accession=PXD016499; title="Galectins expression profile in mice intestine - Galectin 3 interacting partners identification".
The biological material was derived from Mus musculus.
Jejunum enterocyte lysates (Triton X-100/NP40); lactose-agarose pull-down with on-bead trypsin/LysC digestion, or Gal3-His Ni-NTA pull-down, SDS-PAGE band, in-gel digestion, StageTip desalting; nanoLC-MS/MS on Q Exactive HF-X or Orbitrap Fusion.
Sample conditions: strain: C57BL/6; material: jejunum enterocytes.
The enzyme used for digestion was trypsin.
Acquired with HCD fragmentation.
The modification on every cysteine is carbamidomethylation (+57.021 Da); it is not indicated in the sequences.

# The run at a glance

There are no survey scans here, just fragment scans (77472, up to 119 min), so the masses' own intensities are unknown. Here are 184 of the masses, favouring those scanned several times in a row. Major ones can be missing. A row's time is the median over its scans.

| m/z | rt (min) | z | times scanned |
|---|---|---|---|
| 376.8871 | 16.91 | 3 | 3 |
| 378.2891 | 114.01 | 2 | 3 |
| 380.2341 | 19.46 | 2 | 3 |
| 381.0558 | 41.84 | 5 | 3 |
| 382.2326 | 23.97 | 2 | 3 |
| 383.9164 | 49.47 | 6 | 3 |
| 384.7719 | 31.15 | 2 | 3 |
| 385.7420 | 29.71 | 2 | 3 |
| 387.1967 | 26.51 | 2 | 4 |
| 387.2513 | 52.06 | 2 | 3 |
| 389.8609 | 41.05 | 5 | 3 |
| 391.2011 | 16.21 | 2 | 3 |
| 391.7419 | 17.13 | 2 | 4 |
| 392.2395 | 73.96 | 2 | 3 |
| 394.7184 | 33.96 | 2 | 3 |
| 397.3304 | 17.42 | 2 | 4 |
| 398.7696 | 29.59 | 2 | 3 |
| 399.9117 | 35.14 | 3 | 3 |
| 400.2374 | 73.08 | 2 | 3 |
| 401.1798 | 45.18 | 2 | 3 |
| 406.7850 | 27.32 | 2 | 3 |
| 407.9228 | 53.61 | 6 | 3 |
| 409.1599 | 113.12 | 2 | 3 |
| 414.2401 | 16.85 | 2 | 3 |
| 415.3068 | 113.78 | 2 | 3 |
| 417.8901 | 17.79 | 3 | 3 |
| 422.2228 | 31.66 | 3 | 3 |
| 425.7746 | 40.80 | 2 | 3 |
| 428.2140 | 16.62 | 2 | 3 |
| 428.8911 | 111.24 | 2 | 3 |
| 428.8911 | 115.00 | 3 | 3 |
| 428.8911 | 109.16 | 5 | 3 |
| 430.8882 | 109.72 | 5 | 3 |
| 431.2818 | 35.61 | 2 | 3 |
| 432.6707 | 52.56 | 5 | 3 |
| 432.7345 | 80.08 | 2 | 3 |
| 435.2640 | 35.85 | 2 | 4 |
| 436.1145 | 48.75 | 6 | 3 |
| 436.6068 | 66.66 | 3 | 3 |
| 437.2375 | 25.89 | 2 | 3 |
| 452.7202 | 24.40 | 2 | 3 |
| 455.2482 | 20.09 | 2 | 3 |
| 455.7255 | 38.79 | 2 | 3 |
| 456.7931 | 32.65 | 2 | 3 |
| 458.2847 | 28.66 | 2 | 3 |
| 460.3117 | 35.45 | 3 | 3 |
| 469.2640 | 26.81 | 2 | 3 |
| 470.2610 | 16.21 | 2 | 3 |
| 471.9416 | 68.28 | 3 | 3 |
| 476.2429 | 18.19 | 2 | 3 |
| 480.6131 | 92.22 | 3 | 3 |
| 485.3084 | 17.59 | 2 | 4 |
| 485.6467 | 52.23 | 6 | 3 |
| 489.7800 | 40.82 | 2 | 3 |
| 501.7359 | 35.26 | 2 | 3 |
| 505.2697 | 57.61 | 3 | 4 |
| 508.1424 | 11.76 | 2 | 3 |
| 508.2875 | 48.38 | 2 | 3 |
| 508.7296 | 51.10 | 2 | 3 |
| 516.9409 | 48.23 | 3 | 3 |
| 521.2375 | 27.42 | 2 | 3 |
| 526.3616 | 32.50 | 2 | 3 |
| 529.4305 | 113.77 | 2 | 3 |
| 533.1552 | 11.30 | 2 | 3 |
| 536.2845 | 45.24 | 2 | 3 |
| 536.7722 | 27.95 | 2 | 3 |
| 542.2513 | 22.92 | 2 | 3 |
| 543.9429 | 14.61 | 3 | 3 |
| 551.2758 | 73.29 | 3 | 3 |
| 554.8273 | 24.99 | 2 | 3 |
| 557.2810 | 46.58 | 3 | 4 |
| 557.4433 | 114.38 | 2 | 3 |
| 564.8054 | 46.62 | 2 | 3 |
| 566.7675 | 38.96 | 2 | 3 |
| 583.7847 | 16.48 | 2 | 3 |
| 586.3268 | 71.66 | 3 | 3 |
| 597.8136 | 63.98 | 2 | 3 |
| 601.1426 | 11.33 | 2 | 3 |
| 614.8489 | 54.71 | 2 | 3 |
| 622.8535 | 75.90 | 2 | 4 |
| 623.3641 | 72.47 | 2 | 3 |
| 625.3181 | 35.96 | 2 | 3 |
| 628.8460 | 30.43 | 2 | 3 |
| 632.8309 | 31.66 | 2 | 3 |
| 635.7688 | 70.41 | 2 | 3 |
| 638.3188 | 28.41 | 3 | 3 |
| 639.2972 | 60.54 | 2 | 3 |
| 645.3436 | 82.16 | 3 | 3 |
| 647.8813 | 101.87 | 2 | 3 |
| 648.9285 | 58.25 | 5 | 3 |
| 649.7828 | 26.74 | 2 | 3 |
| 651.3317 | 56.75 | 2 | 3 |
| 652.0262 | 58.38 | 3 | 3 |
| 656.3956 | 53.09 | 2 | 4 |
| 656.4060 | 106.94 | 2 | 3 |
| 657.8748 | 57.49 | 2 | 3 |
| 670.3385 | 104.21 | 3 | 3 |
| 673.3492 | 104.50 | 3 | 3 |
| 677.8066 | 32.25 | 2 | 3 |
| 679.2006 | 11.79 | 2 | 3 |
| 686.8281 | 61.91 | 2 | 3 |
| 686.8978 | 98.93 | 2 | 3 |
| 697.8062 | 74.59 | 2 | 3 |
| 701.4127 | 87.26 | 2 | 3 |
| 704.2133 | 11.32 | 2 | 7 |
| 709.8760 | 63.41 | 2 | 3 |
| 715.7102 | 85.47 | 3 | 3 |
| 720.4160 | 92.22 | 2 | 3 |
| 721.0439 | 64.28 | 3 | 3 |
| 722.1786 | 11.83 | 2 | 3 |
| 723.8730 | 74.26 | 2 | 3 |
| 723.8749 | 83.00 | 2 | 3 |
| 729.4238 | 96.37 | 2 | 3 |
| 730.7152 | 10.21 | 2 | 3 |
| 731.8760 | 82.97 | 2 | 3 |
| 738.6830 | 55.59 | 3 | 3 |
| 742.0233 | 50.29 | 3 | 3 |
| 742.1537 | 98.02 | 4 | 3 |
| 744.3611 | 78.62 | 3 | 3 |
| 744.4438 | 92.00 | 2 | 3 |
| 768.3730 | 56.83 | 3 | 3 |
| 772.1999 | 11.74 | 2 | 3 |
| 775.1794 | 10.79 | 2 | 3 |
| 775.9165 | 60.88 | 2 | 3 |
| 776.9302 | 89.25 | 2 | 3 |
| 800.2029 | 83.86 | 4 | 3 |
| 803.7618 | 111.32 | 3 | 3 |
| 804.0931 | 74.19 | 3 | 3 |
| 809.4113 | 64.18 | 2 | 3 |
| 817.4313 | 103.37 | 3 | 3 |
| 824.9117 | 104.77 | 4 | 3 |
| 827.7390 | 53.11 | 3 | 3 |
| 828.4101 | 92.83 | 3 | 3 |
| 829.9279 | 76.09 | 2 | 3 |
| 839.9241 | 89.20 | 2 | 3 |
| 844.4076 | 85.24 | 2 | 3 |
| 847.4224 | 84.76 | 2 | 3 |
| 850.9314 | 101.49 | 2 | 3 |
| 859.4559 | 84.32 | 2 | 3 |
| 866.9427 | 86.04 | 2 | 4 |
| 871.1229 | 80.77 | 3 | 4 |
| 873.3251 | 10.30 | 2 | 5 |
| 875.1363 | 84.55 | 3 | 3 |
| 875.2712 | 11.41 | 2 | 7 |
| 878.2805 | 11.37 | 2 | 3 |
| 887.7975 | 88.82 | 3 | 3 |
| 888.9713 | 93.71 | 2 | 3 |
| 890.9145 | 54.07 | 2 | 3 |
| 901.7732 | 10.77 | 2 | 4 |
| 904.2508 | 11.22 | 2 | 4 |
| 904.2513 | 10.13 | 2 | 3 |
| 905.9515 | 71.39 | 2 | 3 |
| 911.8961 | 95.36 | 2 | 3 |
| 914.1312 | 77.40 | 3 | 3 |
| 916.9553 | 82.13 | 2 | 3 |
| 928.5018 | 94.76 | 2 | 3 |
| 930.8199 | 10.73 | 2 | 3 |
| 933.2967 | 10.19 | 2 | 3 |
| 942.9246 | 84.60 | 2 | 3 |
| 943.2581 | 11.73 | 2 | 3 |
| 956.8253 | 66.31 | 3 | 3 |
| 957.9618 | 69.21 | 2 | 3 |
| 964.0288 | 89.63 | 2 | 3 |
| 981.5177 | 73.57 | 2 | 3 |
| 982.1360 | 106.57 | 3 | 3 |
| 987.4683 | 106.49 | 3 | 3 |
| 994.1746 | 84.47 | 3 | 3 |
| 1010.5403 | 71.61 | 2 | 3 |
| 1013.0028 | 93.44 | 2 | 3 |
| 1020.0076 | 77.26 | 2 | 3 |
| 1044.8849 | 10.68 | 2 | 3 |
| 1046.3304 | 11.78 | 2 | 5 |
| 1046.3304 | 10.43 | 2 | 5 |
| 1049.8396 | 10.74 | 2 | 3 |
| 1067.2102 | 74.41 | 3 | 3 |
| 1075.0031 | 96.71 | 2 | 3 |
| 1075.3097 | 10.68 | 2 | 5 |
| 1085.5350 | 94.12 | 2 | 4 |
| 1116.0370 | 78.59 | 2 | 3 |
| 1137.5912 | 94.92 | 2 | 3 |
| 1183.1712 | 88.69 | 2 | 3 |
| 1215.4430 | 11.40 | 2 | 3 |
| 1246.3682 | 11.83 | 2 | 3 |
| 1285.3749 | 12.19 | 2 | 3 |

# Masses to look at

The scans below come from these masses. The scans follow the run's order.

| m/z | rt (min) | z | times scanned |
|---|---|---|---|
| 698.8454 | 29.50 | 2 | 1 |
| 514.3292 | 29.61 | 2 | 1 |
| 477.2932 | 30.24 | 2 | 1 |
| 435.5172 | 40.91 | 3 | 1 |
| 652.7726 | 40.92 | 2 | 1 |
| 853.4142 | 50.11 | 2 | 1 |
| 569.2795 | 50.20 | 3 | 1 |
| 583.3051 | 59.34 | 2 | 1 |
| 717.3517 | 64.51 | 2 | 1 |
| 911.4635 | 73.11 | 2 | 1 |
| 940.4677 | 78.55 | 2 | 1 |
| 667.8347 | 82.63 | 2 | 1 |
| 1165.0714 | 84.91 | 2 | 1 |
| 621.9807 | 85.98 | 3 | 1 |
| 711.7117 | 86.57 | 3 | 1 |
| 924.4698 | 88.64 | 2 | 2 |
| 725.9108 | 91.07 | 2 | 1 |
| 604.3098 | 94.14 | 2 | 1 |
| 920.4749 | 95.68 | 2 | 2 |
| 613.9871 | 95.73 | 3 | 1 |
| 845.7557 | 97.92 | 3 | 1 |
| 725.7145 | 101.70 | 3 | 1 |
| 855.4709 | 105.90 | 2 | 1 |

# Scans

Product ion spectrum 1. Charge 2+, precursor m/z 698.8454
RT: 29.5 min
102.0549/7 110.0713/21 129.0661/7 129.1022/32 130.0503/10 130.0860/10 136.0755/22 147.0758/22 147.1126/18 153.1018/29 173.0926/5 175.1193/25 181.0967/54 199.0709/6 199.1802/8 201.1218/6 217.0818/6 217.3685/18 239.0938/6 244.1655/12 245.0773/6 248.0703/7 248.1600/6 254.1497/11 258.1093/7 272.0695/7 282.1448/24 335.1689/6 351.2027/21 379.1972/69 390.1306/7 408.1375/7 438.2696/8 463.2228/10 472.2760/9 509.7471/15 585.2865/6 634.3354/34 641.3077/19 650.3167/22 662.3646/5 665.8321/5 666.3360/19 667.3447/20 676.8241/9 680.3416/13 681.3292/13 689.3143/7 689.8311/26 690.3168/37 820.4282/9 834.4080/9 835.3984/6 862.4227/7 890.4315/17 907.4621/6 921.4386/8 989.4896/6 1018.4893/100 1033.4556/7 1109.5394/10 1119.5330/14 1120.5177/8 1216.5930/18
Candidate: [Delta:H(2)C(2)]-PGPTPSGTNVGSSGR, 0.85
Peak annotations: y1 = 175.1193, y5 = 463.2228, y9 = 834.4080, y10 = 921.4386, y11 = 1018.4893, y11 2+ = 509.7471, y12 = 1119.5330, y13 = 1216.5930, b2 = 181.0967, b4 = 379.1972, b9 = 835.3984, a2 = 153.1018, a4 = 351.2027, parent-H2O 2+ = 689.8311

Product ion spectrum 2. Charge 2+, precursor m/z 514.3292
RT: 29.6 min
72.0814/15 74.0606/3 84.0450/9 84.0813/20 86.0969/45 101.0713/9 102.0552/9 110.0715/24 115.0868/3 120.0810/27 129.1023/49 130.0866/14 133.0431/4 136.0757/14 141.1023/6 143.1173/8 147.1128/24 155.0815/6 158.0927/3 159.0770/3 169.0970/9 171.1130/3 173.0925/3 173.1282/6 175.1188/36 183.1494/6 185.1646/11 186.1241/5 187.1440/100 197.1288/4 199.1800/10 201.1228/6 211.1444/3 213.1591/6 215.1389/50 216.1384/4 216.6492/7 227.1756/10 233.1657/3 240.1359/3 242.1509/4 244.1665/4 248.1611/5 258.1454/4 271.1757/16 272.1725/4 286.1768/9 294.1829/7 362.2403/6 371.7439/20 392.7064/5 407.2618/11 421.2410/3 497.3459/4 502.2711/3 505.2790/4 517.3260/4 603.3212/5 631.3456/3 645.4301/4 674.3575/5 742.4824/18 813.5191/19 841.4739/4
Candidate: TIAPALVSKK, 0.99
Peak annotations: y1 = 147.1128, y3 = 362.2403, y6 = 645.4301, y7 = 742.4824, y7 2+ = 371.7439, y8 = 813.5191, y8 2+ = 407.2618, b2 = 215.1389, b3 = 286.1768, y1-H2O = 129.1023, y1-NH3 = 130.0866, b2-H2O = 197.1288, a1 = 74.0606, a2 = 187.1440, int. AP-CO = 141.1023, int. AP = 169.0970, int. LV-CO = 185.1646, int. LV = 213.1591, int. APA = 240.1359, imm V = 72.0814, imm K-NH3 = 84.0813, imm L/I = 86.0969

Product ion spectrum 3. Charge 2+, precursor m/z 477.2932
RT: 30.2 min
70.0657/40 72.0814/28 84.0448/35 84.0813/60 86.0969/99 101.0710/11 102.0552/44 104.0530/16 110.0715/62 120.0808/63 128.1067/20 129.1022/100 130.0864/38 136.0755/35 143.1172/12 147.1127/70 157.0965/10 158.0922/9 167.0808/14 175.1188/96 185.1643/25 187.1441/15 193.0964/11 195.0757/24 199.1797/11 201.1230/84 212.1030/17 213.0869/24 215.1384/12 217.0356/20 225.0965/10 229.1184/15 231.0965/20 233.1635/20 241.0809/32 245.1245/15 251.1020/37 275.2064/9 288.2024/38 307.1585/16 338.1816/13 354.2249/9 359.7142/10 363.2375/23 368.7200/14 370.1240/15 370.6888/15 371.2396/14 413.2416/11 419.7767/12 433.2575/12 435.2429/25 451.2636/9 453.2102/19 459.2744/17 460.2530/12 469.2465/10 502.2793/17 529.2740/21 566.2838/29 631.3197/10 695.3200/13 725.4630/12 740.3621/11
Candidate: DLSHILKK, 0.99
Peak annotations: y1 = 147.1127, y2 = 275.2064, y6 = 725.4630, y6 2+ = 363.2375, y7 2+ = 419.7767, b2 = 229.1184, b4 = 453.2102, b5 = 566.2838, y1-H2O = 129.1022, y1-NH3 = 130.0864, y6-H2O 2+ = 354.2249, a2 = 201.1230, int. LSH = 338.1816, int. LSHI = 451.2636, imm K-NH3 = 84.0813, imm L/I = 86.0969, imm H = 110.0715

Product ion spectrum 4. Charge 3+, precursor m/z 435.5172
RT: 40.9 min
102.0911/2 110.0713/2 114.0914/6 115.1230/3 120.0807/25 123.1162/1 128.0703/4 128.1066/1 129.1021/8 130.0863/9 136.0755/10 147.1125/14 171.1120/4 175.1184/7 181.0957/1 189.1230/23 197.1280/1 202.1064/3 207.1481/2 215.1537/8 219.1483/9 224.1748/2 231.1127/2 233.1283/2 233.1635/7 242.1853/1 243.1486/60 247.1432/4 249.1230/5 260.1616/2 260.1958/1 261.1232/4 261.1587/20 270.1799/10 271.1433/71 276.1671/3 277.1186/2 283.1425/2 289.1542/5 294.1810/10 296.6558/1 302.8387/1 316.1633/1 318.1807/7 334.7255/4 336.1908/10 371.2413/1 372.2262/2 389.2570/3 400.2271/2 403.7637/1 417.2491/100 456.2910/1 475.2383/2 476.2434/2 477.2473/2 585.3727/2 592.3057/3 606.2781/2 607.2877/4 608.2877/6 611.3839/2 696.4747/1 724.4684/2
Candidate: YFGDTDMYHR, 0.85
Peak annotations: y1 = 175.1184, y3 = 475.2383, y4 = 606.2781, a2 = 283.1425, imm H = 110.0713, imm F = 120.0807, imm Y = 136.0755

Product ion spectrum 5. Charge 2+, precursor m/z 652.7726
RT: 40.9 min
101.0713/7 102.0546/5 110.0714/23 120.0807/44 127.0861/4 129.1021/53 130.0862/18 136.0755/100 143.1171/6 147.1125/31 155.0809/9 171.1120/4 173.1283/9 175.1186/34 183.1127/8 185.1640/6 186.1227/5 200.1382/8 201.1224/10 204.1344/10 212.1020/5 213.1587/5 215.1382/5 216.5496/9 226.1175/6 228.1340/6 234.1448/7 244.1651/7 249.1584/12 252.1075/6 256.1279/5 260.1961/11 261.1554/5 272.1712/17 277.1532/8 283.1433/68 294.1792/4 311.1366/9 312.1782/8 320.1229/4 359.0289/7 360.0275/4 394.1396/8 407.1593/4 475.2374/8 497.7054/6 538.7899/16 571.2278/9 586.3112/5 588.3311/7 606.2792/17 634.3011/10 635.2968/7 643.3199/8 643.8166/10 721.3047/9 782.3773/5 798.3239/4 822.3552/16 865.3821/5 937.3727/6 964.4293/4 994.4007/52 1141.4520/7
The same neutral mass as scan 4, at another charge and at about the same time. Shared peaks include that scan's y1, y3 and y4.
Candidate: YFGDTDMYHR, 0.99
Peak annotations: y1 = 175.1186, y2 = 312.1782, y3 = 475.2374, y4 = 606.2792, y5 = 721.3047, y6 = 822.3552, y7 = 937.3727, y8 = 994.4007, y8 2+ = 497.7054, y9 = 1141.4520, b2 = 311.1366, a2 = 283.1433, int. FGD = 320.1229, imm H = 110.0714, imm F = 120.0807, imm Y = 136.0755

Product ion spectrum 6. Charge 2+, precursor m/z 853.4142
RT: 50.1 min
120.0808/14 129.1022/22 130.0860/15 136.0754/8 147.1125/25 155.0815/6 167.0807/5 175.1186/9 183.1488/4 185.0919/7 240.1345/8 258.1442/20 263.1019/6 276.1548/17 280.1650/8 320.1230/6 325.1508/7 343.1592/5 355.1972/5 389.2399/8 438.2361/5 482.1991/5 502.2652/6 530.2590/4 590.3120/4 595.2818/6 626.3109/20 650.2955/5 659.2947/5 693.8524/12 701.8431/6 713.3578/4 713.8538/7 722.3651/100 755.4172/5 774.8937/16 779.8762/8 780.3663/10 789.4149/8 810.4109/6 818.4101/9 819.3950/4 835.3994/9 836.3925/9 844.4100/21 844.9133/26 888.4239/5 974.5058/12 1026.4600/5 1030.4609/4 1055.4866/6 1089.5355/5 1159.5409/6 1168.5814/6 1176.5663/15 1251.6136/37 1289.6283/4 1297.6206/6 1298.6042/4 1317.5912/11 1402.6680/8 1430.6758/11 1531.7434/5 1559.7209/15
Candidate: FDGPISDRPMSNLEK, 0.99
Peak annotations: y1 = 147.1125, y2 = 276.1548, y3 = 389.2399, y5 = 590.3120, y7 = 818.4101, y8 = 974.5058, y9 = 1089.5355, y10 = 1176.5663, y11 = 1289.6283, y12 2+ = 693.8524, y13 2+ = 722.3651, y14 2+ = 779.8762, b2 = 263.1019, b3 = 320.1230, b5 = 530.2590, b8 = 888.4239, b12 = 1317.5912, b12 2+ = 659.2947, b13 = 1430.6758, b14 = 1559.7209, b14 2+ = 780.3663, y1-H2O = 129.1022, y1-NH3 = 130.0860, y2-H2O = 258.1442, y10-NH3 = 1159.5409, y13-H2O 2+ = 713.3578, y13-NH3 2+ = 713.8538, b12-H2O 2+ = 650.2955, a5 = 502.2652, a13 = 1402.6680, parent-H2O 2+ = 844.4100, parent-NH3 2+ = 844.9133, int. GP = 155.0815, int. GPIS = 355.1972, imm F = 120.0808

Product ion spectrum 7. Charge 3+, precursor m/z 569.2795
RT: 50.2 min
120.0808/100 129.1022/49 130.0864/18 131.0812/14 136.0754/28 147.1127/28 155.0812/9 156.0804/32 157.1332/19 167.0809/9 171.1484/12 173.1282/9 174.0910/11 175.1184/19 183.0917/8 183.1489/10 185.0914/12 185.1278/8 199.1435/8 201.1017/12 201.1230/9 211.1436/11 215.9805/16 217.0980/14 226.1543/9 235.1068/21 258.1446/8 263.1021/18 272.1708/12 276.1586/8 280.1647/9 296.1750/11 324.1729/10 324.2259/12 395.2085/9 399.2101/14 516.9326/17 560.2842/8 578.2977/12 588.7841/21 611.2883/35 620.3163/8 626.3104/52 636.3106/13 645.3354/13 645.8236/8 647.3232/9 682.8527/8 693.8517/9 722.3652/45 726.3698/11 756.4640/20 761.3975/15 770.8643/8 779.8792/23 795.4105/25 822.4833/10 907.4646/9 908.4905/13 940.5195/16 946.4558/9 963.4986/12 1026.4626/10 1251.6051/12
The same neutral mass as scan 6, at another charge and at about the same time. The peaks in common include scan 6's b2, y1, y2, y12 2+, y13 2+ and y14 2+.
Candidate: FDGPISDRPMSNLEK, 0.99
Peak annotations: y1 = 147.1127, y2 = 276.1586, y10 2+ = 588.7841, y11 2+ = 645.3354, y12 2+ = 693.8517, y13 2+ = 722.3652, y14 2+ = 779.8792, b2 = 263.1021, y1-H2O = 129.1022, y1-NH3 = 130.0864, y2-H2O = 258.1446, y14-H2O 2+ = 770.8643, a2 = 235.1068, imm F = 120.0808

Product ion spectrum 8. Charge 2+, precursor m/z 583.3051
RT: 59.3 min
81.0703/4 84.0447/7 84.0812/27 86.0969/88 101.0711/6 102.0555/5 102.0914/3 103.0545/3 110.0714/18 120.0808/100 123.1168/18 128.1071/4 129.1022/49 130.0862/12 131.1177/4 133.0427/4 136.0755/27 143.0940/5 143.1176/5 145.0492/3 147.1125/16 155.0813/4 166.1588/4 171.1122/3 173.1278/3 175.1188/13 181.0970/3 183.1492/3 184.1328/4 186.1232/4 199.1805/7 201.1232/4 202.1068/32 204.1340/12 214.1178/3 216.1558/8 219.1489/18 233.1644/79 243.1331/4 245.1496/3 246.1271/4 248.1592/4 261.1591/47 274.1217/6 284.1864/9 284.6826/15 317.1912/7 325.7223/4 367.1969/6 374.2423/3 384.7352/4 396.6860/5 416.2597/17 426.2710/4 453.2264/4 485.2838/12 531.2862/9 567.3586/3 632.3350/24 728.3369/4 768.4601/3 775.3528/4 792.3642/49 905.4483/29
Candidate: FLICTDVAAR, 0.99
Peak annotations: y1 = 175.1188, y3 = 317.1912, y4 = 416.2597, y5 = 531.2862, y6 = 632.3350, y7 = 792.3642, y7 2+ = 396.6860, y8 = 905.4483, y8 2+ = 453.2264, b2 = 261.1591, b3 = 374.2423, a2 = 233.1644, int. VA-CO = 143.1176, int. VA = 171.1122, int. IC-CO = 246.1271, int. IC = 274.1217, imm L/I = 86.0969, imm F = 120.0808, imm C(cam) = 133.0427

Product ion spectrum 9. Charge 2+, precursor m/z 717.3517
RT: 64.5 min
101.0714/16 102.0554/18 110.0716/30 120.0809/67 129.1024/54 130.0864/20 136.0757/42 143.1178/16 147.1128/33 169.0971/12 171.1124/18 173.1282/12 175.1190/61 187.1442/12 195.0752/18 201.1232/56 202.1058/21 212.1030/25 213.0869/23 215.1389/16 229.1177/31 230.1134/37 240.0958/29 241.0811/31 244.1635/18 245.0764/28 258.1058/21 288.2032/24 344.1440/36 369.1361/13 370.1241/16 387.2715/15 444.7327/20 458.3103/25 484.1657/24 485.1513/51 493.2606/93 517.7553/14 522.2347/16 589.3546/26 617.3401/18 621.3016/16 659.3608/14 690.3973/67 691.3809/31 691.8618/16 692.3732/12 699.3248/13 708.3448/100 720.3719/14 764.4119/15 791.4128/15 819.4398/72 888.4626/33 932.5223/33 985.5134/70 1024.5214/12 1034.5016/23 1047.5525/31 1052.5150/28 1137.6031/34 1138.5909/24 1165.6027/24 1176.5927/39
Candidate: QEEDLETMAVLR, 0.99
Peak annotations: y1 = 175.1190, y2 = 288.2032, y3 = 387.2715, y4 = 458.3103, y5 = 589.3546, y6 = 690.3973, y7 = 819.4398, y8 = 932.5223, y9 = 1047.5525, y10 = 1176.5927, b2 = 258.1058, b2-H2O = 240.0958, b2-NH3 = 241.0811, b3-NH3 = 370.1241, b4-H2O = 484.1657, b4-NH3 = 485.1513, a1 = 101.0714, a2 = 230.1134, parent-H2O 2+ = 708.3448, imm E = 102.0554
Likely also present: SRPYLFSNSLPPAVVGCASK (3+, m/z 717.37): y1 = 147.1128, y5 = 522.2347, b5 = 617.3401, y6 = 621.3016, y7 = 720.3719, b6 = 764.4119, y8 = 791.4128, y9 = 888.4626, y10 = 985.5134, b9 = 1052.5150, b10 = 1165.6027

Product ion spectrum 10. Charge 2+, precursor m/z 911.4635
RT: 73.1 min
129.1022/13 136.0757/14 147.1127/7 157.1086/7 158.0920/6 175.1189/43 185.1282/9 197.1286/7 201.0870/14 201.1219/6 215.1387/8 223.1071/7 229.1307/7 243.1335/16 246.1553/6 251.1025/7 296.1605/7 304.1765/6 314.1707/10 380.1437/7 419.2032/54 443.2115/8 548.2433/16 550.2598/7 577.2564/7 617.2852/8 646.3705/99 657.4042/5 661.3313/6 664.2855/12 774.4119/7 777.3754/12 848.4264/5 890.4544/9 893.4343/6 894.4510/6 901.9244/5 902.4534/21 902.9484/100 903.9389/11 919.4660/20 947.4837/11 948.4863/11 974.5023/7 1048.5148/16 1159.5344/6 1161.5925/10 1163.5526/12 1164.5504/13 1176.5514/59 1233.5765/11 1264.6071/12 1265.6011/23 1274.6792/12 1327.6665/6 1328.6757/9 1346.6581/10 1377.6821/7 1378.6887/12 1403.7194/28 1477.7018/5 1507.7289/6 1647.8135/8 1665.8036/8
Candidate: RFDEILEASDGIMVAR, 0.99
Peak annotations: y1 = 175.1189, y2 = 246.1553, y6 = 646.3705, y8 = 848.4264, y9 = 919.4660, y10 = 1048.5148, y11 = 1161.5925, y12 = 1274.6792, y13 = 1403.7194, y15 = 1665.8036, b2 = 304.1765, b3 = 419.2032, b4 = 548.2433, b5 = 661.3313, b6 = 774.4119, b8 = 974.5023, b10 = 1176.5514, b11 = 1233.5765, b11 2+ = 617.2852, b12 = 1346.6581, b13 = 1477.7018, b15 = 1647.8135, y1-H2O = 157.1086, y1-NH3 = 158.0920, y2-NH3 = 229.1307, b10-NH3 = 1159.5344, parent-H2O 2+ = 902.4534, parent-NH3 2+ = 902.9484, int. EA = 201.0870, int. EI-CO = 215.1387, int. EI = 243.1335, int. LEA-H2O = 296.1605, int. LEA = 314.1707

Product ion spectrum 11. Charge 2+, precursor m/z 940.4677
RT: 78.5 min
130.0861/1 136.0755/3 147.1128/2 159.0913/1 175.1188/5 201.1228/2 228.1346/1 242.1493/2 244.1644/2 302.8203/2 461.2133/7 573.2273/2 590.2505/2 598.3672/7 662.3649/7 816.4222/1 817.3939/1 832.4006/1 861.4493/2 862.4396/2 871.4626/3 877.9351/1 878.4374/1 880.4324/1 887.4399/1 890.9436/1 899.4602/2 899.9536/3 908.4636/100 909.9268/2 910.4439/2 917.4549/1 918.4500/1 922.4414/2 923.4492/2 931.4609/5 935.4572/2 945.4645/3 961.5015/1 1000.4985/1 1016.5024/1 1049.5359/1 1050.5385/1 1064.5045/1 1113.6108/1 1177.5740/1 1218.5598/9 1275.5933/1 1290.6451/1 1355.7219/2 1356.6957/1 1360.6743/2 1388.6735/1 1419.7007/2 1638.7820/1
Candidate: [Acetyl]-RFDEILEASDGIM[Oxidation]VAR, 0.80
Peak annotations: y1 = 175.1188, y6 = 662.3649, y9 = 935.4572, y10 = 1064.5045, y11 = 1177.5740, y13 = 1419.7007, b3 = 461.2133, b4 = 590.2505, b6 = 816.4222, b7 = 945.4645, b8 = 1016.5024, b10 = 1218.5598, b11 = 1275.5933, b12 = 1388.6735, y6-CH4SO = 598.3672, y9-CH4SO = 871.4626, y9-H2O = 917.4549, y10-CH4SO = 1000.4985, y15-H2O 2+ = 832.4006, b4-NH3 = 573.2273, a12 = 1360.6743, parent-CH4SO 2+ = 908.4636, parent-H2O 2+ = 931.4609, y9-H2O M+1 = 918.4500

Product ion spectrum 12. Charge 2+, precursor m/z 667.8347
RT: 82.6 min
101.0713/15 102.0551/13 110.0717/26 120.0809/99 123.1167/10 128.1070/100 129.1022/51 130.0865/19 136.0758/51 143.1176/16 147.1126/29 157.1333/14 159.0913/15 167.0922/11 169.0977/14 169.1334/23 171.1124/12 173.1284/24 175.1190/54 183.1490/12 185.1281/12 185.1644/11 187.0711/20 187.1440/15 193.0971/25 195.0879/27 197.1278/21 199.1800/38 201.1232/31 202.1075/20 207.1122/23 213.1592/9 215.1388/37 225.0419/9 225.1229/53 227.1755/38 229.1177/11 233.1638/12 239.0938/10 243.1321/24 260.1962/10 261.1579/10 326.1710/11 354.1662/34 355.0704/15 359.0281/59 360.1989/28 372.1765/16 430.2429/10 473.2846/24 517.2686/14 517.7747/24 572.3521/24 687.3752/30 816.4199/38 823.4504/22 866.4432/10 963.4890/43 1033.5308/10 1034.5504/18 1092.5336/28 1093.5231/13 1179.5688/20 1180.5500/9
Candidate: [Acetyl]-ISEFEDVIGQR, 0.85
Peak annotations: y1 = 175.1190, y3 = 360.1989, y4 = 473.2846, y5 = 572.3521, y6 = 687.3752, y7 = 816.4199, y8 = 963.4890, y9 = 1092.5336, y10 = 1179.5688, b2 = 243.1321, b3 = 372.1765, b2-H2O = 225.1229, b3-H2O = 354.1662, a1 = 128.1070, a2 = 215.1388, int. IG-CO = 143.1176, int. IG = 171.1124, int. VI-CO = 185.1644, int. VI = 213.1592, imm Q = 101.0713, imm E = 102.0551, imm F = 120.0809

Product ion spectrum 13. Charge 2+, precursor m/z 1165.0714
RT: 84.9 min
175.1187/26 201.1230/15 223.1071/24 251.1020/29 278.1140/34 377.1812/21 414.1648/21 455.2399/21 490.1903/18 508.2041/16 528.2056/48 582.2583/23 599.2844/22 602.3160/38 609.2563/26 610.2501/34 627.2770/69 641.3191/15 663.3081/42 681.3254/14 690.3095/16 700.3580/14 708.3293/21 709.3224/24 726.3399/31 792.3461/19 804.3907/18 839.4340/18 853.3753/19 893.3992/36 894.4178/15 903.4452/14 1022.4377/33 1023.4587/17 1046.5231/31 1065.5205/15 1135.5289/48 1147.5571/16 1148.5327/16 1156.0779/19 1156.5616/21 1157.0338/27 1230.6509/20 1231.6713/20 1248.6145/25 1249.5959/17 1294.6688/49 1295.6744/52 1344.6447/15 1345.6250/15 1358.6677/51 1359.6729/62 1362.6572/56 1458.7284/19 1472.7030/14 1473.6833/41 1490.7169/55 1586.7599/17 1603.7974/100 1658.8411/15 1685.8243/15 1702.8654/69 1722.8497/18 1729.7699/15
Candidate: SYYNVVLQNILETEHEYSK, 0.99
Peak annotations: y5 = 663.3081, y6 = 792.3461, y7 = 893.3992, y8 = 1022.4377, y9 = 1135.5289, y10 = 1248.6145, y11 = 1362.6572, y12 = 1490.7169, y13 = 1603.7974, y14 = 1702.8654, b2 = 251.1020, b3 = 414.1648, b4 = 528.2056, b5 = 627.2770, b6 = 726.3399, b7 = 839.4340, y11-H2O = 1344.6447, y11-NH3 = 1345.6250, y12-H2O = 1472.7030, y12-NH3 = 1473.6833, y13-NH3 = 1586.7599, y14-NH3 = 1685.8243, b5-H2O = 609.2563, b5-NH3 = 610.2501, b6-H2O = 708.3293, b6-NH3 = 709.3224, a2 = 223.1071, a5 = 599.2844, parent-H2O 2+ = 1156.0779, parent-NH3 2+ = 1156.5616, int. YN = 278.1140, int. YNV = 377.1812

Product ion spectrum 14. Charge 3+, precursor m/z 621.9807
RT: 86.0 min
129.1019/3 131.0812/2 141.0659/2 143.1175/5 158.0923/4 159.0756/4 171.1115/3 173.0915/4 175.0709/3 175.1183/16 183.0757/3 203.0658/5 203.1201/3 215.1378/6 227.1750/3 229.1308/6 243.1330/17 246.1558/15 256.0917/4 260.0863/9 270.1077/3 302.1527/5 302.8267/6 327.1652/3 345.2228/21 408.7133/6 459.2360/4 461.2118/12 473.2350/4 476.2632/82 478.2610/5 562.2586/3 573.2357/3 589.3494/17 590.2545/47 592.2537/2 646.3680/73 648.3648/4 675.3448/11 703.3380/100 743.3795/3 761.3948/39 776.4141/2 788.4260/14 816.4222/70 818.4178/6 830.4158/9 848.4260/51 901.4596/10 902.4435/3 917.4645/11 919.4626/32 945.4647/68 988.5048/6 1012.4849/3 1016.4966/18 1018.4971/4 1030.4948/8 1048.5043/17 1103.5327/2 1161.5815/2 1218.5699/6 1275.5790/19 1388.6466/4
Compared with scan 10, this peptide measures about 42.01 Da heavier. The peaks in common include that scan's y1, y2, y6, y8, y9, y10 and y11. Shifted by that mass: scan 10's b3 to 461.2118, b4 to 590.2545, b5 to 703.3380, b6 to 816.4222, b8 to 1016.4966.
Candidate: [Acetyl]-RFDEILEASDGIMVAR, 0.75
Peak annotations: y1 = 175.1183, y2 = 246.1558, y3 = 345.2228, y4 = 476.2632, y5 = 589.3494, y6 = 646.3680, y7 = 761.3948, y8 = 848.4260, y9 = 919.4626, y10 = 1048.5043, y11 = 1161.5815, b3 = 461.2118, b4 = 590.2545, b5 = 703.3380, b6 = 816.4222, b6 2+ = 408.7133, b7 = 945.4647, b7 2+ = 473.2350, b8 = 1016.4966, b9 = 1103.5327, b11 = 1275.5790, y1-NH3 = 158.0923, y2-NH3 = 229.1308, y4-NH3 = 459.2360, y7-H2O = 743.3795, y8-H2O = 830.4158, y9-H2O = 901.4596, y9-NH3 = 902.4435, y10-H2O = 1030.4948, a4 = 562.2586, a5 = 675.3448, a6 = 788.4260, a7 = 917.4645, a8 = 988.5048, int. AS-CO = 131.0812, int. AS-H2O = 141.0659, int. GI-CO = 143.1175, int. AS = 159.0756, int. GI = 171.1115, int. SD-CO = 175.0709, int. SD = 203.0658, int. EI-CO = 215.1378, int. IL = 227.1750, int. EI = 243.1330, int. SDG = 260.0863, int. GIM = 302.1527

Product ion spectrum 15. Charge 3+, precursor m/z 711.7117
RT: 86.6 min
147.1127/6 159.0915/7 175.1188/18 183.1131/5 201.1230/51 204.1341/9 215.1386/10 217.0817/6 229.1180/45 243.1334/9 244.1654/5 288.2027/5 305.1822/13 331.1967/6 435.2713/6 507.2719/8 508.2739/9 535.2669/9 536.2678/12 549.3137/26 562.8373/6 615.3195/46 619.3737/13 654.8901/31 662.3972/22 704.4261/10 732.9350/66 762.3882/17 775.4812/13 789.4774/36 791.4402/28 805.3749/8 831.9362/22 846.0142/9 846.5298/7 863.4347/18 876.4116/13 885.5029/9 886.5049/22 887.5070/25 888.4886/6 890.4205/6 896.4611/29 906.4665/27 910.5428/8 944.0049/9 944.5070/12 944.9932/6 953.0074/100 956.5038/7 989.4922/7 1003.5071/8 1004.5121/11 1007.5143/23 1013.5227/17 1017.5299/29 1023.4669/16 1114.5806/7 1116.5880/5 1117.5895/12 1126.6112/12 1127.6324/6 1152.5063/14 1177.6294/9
Candidate: VELESRLEGLTDEINFLR, 0.99
Peak annotations: y1 = 175.1188, y2 = 288.2027, y3 = 435.2713, y4 = 549.3137, y5 = 662.3972, y6 = 791.4402, y7 = 906.4665, y8 = 1007.5143, y10 = 1177.6294, y14 2+ = 831.9362, y15 2+ = 896.4611, y16 2+ = 953.0074, y17 2+ = 1017.5299, b2 = 229.1180, b8 = 956.5038, b9 = 1013.5227, b10 = 1126.6112, y16-H2O 2+ = 944.0049, a2 = 201.1230, int. LT = 215.1386, int. ES = 217.0817, int. EL = 243.1334, y16-H2O 2+ M+1 = 944.5070

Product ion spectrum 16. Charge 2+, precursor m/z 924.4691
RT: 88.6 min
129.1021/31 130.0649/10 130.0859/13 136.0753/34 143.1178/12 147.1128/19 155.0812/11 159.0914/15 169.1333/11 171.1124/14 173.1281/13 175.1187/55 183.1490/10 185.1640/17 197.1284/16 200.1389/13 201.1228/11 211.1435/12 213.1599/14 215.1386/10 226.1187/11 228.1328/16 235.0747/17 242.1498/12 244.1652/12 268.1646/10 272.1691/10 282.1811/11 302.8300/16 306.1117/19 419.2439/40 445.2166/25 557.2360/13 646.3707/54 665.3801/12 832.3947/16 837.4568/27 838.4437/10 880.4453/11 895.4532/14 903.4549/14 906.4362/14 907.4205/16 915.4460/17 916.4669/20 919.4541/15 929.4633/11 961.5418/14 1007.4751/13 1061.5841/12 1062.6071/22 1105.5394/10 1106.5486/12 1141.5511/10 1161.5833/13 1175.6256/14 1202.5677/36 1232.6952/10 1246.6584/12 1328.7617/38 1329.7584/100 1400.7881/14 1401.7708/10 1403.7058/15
Candidate: [Delta:H(2)C(2)]-RFDEILEASDGIMVAR, 0.35
Peak annotations: y1 = 175.1187, y6 = 646.3707, y9 = 919.4541, y11 = 1161.5833, y13 = 1403.7058, b3 = 445.2166, b7 = 929.4633, b10 = 1202.5677, b4-NH3 = 557.2360, parent-H2O 2+ = 915.4460

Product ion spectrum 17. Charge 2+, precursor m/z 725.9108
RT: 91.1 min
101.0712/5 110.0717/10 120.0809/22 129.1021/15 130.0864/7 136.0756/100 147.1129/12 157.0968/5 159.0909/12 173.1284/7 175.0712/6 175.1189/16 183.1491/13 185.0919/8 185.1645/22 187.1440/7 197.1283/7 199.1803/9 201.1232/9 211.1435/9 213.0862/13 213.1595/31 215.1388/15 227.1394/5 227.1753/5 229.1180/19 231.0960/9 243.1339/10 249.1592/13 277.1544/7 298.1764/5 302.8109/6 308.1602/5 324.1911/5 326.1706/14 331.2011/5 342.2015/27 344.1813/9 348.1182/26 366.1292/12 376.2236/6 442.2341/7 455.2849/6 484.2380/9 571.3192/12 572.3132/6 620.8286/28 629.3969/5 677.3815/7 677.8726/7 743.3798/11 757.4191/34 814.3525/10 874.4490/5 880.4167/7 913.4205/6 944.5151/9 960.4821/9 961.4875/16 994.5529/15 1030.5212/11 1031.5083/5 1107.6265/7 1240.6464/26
Candidate: [Acetyl]-STLISTAVALAAYK, 0.35
Peak annotations: y1 = 147.1129, y10 = 994.5529, y11 = 1107.6265, b2 = 231.0960, b3 = 344.1813, y1-H2O = 129.1021, y1-NH3 = 130.0864, b2-H2O = 213.0862, b3-H2O = 326.1706, imm Y = 136.0756

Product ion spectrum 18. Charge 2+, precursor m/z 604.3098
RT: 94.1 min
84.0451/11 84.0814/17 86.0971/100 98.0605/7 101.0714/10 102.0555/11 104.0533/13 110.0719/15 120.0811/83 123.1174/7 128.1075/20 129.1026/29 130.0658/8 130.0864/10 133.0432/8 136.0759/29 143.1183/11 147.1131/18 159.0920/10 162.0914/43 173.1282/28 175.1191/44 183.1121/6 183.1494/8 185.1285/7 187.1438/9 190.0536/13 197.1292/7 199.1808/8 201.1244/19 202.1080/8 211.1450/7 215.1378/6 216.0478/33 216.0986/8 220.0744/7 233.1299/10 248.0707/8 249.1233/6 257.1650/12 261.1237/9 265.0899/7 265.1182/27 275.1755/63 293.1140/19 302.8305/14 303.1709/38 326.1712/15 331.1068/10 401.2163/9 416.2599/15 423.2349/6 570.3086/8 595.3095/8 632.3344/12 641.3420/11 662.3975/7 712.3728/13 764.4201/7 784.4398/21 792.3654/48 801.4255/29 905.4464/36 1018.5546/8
Against scan 8, this peptide measures about 42.01 Da heavier. The peaks in common include scan 8's y1, y6 and y8. Shifted by that mass: scan 8's b2 to 303.1709, b3 to 416.2599.
Candidate: [Acetyl]-FLICTDVAAR, 0.80
Peak annotations: y1 = 175.1191, y6 = 632.3344, y8 = 905.4464, y9 = 1018.5546, b2 = 303.1709, b3 = 416.2599, b6 = 792.3654, a1 = 162.0914, a2 = 275.1755, parent-H2O 2+ = 595.3095, imm L/I = 86.0971, imm F = 120.0811, imm C(cam) = 133.0432

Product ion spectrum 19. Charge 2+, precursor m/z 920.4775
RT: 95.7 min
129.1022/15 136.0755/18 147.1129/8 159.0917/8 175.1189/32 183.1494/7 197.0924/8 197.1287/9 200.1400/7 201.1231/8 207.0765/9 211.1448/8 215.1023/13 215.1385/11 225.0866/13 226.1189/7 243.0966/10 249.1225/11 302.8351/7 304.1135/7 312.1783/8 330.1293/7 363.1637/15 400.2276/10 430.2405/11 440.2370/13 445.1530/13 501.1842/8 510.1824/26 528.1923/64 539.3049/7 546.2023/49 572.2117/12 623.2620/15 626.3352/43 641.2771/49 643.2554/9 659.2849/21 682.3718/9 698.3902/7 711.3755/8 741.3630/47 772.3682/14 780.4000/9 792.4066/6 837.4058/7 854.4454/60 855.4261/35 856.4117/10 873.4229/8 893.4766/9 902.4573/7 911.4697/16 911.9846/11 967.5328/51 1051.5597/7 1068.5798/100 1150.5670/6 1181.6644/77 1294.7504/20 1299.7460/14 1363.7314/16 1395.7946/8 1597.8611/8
Candidate: [Acetyl]-EASDTLLTLLDSVQHR, 0.85
Peak annotations: y1 = 175.1189, y2 = 312.1783, y3 = 440.2370, y4 = 539.3049, y5 = 626.3352, y6 = 741.3630, y7 = 854.4454, y8 = 967.5328, y9 = 1068.5798, y10 = 1181.6644, y11 = 1294.7504, y12 = 1395.7946, y14 = 1597.8611, b2 = 243.0966, b3 = 330.1293, b4 = 445.1530, b5 = 546.2023, b6 = 659.2849, b7 = 772.3682, b8 = 873.4229, y9-NH3 = 1051.5597, b2-H2O = 225.0866, b5-H2O = 528.1923, b6-H2O = 641.2771, a2 = 215.1023, parent-H2O 2+ = 911.4697, int. TL-H2O = 197.1287, int. TL = 215.1385, int. SDT = 304.1135

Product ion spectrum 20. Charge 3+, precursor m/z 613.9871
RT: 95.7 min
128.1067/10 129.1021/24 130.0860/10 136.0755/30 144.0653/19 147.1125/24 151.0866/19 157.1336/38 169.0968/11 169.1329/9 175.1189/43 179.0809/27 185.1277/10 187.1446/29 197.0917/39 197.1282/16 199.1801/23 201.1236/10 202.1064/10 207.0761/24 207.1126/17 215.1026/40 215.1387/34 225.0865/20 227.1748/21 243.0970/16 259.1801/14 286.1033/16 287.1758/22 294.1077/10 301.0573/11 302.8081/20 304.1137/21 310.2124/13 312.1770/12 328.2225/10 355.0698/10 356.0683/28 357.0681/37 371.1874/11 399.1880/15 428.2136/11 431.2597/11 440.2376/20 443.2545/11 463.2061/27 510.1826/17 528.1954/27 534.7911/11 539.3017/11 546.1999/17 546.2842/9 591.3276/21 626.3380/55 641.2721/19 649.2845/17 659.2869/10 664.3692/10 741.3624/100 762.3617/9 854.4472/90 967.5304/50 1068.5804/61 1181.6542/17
The same neutral mass as scan 19, at another charge and at about the same time. Shared peaks include scan 19's y3, y4, y5, y6, y7, y8, y9 and y10.
Candidate: [Acetyl]-EASDTLLTLLDSVQHR, 0.80
Peak annotations: y1 = 175.1189, y2 = 312.1770, y3 = 440.2376, y4 = 539.3017, y5 = 626.3380, y6 = 741.3624, y6 2+ = 371.1874, y7 = 854.4472, y8 = 967.5304, y9 = 1068.5804, y9 2+ = 534.7911, y10 = 1181.6542, y10 2+ = 591.3276, b2 = 243.0970, b5 = 546.1999, b6 = 659.2869, b2-H2O = 225.0865, b5-H2O = 528.1954, b6-H2O = 641.2721, a1 = 144.0653, a2 = 215.1026, int. TL-CO = 187.1446, int. TL-H2O = 197.1282, int. LL-CO = 199.1801, int. TL = 215.1387, int. LL = 227.1748, int. SDT-H2O = 286.1033, int. SDT = 304.1137, int. TLL-H2O = 310.2124, int. TLL = 328.2225

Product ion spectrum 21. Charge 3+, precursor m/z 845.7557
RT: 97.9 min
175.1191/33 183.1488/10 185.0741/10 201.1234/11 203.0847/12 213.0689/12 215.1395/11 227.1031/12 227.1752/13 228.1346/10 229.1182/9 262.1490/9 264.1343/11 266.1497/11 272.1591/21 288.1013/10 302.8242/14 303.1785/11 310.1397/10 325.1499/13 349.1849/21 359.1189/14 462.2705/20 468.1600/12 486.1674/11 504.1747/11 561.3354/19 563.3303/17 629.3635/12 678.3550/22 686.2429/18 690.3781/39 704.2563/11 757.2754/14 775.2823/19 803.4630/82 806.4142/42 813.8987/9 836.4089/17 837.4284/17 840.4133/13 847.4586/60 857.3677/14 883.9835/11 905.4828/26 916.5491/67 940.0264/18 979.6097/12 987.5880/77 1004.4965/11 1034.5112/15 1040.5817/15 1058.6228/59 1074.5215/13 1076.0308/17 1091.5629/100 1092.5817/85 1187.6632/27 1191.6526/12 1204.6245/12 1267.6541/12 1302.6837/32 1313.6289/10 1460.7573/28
Candidate: TGILMLNM[Oxidation]GGPETLGEVQDFLQR, 0.80 / TGILM[Oxidation]LNMGGPETLGEVQDFLQR, 0.20
Peak annotations for the first candidate: y1 = 175.1191, y2 = 303.1785, y4 = 563.3303, y5 = 678.3550, y6 = 806.4142, y7 = 905.4828, y8 = 1034.5112, y9 = 1091.5629, y10 = 1204.6245, y19 2+ = 1076.0308, b3 = 272.1591, b6 = 629.3635, b10 = 1004.4965, y9-NH3 = 1074.5215, b13-H2O = 1313.6289

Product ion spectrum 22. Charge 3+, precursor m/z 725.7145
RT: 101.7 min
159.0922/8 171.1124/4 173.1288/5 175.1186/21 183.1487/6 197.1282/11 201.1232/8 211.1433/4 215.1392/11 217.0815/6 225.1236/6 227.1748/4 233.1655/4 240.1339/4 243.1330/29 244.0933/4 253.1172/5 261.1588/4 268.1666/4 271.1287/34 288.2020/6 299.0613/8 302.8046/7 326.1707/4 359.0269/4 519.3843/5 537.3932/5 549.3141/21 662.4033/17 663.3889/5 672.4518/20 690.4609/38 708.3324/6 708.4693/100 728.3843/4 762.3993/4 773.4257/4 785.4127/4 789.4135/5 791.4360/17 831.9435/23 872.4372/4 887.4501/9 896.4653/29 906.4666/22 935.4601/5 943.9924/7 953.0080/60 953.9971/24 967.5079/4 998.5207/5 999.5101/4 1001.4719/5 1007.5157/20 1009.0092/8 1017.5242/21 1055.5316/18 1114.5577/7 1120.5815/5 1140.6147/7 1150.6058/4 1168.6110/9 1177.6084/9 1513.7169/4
Compared with scan 15, the neutral mass is about 42.01 Da heavier. Recurring here: scan 15's y6, y7, y8, y10, y14 2+, y15 2+, y16 2+ and y17 2+. Moved by the same mass: that scan's b2 to 271.1287, b8 to 998.5207, b9 to 1055.5316, b10 to 1168.6110.
Candidate: [Acetyl]-VELESRLEGLTDEINFLR, 0.80
Peak annotations: y1 = 175.1186, y2 = 288.2020, y4 = 549.3141, y5 = 662.4033, y6 = 791.4360, y7 = 906.4666, y8 = 1007.5157, y9 = 1120.5815, y10 = 1177.6084, y14 2+ = 831.9435, y15 2+ = 896.4653, y16 2+ = 953.0080, y17 2+ = 1017.5242, b2 = 271.1287, b8 = 998.5207, b9 = 1055.5316, b10 = 1168.6110, b13 = 1513.7169, y6-H2O = 773.4257, y15-H2O 2+ = 887.4501, y16-H2O 2+ = 943.9924, y17-NH3 2+ = 1009.0092, b2-H2O = 253.1172, b10-H2O = 1150.6058, b16-H2O 2+ = 935.4601, a2 = 243.1330, int. GL = 171.1124, int. LT-H2O = 197.1282, int. LT = 215.1392, int. ES = 217.0815, int. FL-CO = 233.1655, int. FL = 261.1588

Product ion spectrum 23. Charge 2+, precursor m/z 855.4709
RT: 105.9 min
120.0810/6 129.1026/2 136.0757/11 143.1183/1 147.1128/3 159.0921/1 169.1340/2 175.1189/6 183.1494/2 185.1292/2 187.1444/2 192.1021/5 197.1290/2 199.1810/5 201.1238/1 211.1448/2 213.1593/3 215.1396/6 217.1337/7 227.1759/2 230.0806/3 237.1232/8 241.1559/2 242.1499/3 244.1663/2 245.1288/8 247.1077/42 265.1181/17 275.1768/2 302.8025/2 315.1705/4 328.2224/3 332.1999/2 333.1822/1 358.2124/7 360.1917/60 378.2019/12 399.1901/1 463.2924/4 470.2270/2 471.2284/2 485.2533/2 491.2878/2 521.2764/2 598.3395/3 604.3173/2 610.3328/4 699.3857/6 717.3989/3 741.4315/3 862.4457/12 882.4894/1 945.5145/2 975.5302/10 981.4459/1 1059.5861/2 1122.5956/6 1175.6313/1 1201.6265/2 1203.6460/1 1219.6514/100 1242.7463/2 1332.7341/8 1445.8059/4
Candidate: YTLLPFLYTLFYR, 0.99
Peak annotations: y1 = 175.1189, y3 = 485.2533, y4 = 598.3395, y5 = 699.3857, y6 = 862.4457, y7 = 975.5302, y8 = 1122.5956, y9 = 1219.6514, y9 2+ = 610.3328, y10 = 1332.7341, y11 = 1445.8059, b2 = 265.1181, b3 = 378.2019, b4 = 491.2878, y9-H2O = 1201.6265, b2-H2O = 247.1077, b3-H2O = 360.1917, b6-H2O = 717.3989, a2 = 237.1232, a4 = 463.2924, int. LP-CO = 183.1494, int. TL-CO = 187.1444, int. TL-H2O = 197.1290, int. LL-CO = 199.1810, int. LP = 211.1448, int. TL = 215.1396, int. PF-CO = 217.1337, int. LL = 227.1759, int. PF = 245.1288, int. TLL = 328.2224, int. LPF = 358.2124, int. PFLY = 521.2764, imm F = 120.0810, imm Y = 136.0757

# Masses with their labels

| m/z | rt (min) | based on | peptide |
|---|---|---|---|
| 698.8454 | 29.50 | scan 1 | [Delta:H(2)C(2)]-PGPTPSGTNVGSSGR |
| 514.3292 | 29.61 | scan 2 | TIAPALVSKK |
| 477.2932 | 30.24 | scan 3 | DLSHILKK |
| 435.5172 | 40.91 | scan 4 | YFGDTDMYHR |
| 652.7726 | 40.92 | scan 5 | YFGDTDMYHR |
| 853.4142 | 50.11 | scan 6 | FDGPISDRPMSNLEK |
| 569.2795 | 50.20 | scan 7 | FDGPISDRPMSNLEK |
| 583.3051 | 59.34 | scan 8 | FLICTDVAAR |
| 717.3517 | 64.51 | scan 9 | QEEDLETMAVLR |
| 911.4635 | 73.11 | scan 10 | RFDEILEASDGIMVAR |
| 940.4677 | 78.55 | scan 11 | [Acetyl]-RFDEILEASDGIM[Oxidation]VAR (uncertain) |
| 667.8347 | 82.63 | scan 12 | [Acetyl]-ISEFEDVIGQR |
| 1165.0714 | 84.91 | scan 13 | SYYNVVLQNILETEHEYSK |
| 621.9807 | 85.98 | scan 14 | [Acetyl]-RFDEILEASDGIMVAR (uncertain) |
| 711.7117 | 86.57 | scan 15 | VELESRLEGLTDEINFLR |
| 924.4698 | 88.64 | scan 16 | [Delta:H(2)C(2)]-RFDEILEASDGIMVAR (only a guess) |
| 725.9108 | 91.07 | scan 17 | [Acetyl]-STLISTAVALAAYK (only a guess) |
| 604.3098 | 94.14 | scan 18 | [Acetyl]-FLICTDVAAR (uncertain) |
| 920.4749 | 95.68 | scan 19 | [Acetyl]-EASDTLLTLLDSVQHR |
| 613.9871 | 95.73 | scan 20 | [Acetyl]-EASDTLLTLLDSVQHR (uncertain) |
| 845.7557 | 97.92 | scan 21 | TGILMLNM[Oxidation]GGPETLGEVQDFLQR (site uncertain) |
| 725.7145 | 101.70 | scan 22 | [Acetyl]-VELESRLEGLTDEINFLR (uncertain) |
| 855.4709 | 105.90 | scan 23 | YTLLPFLYTLFYR |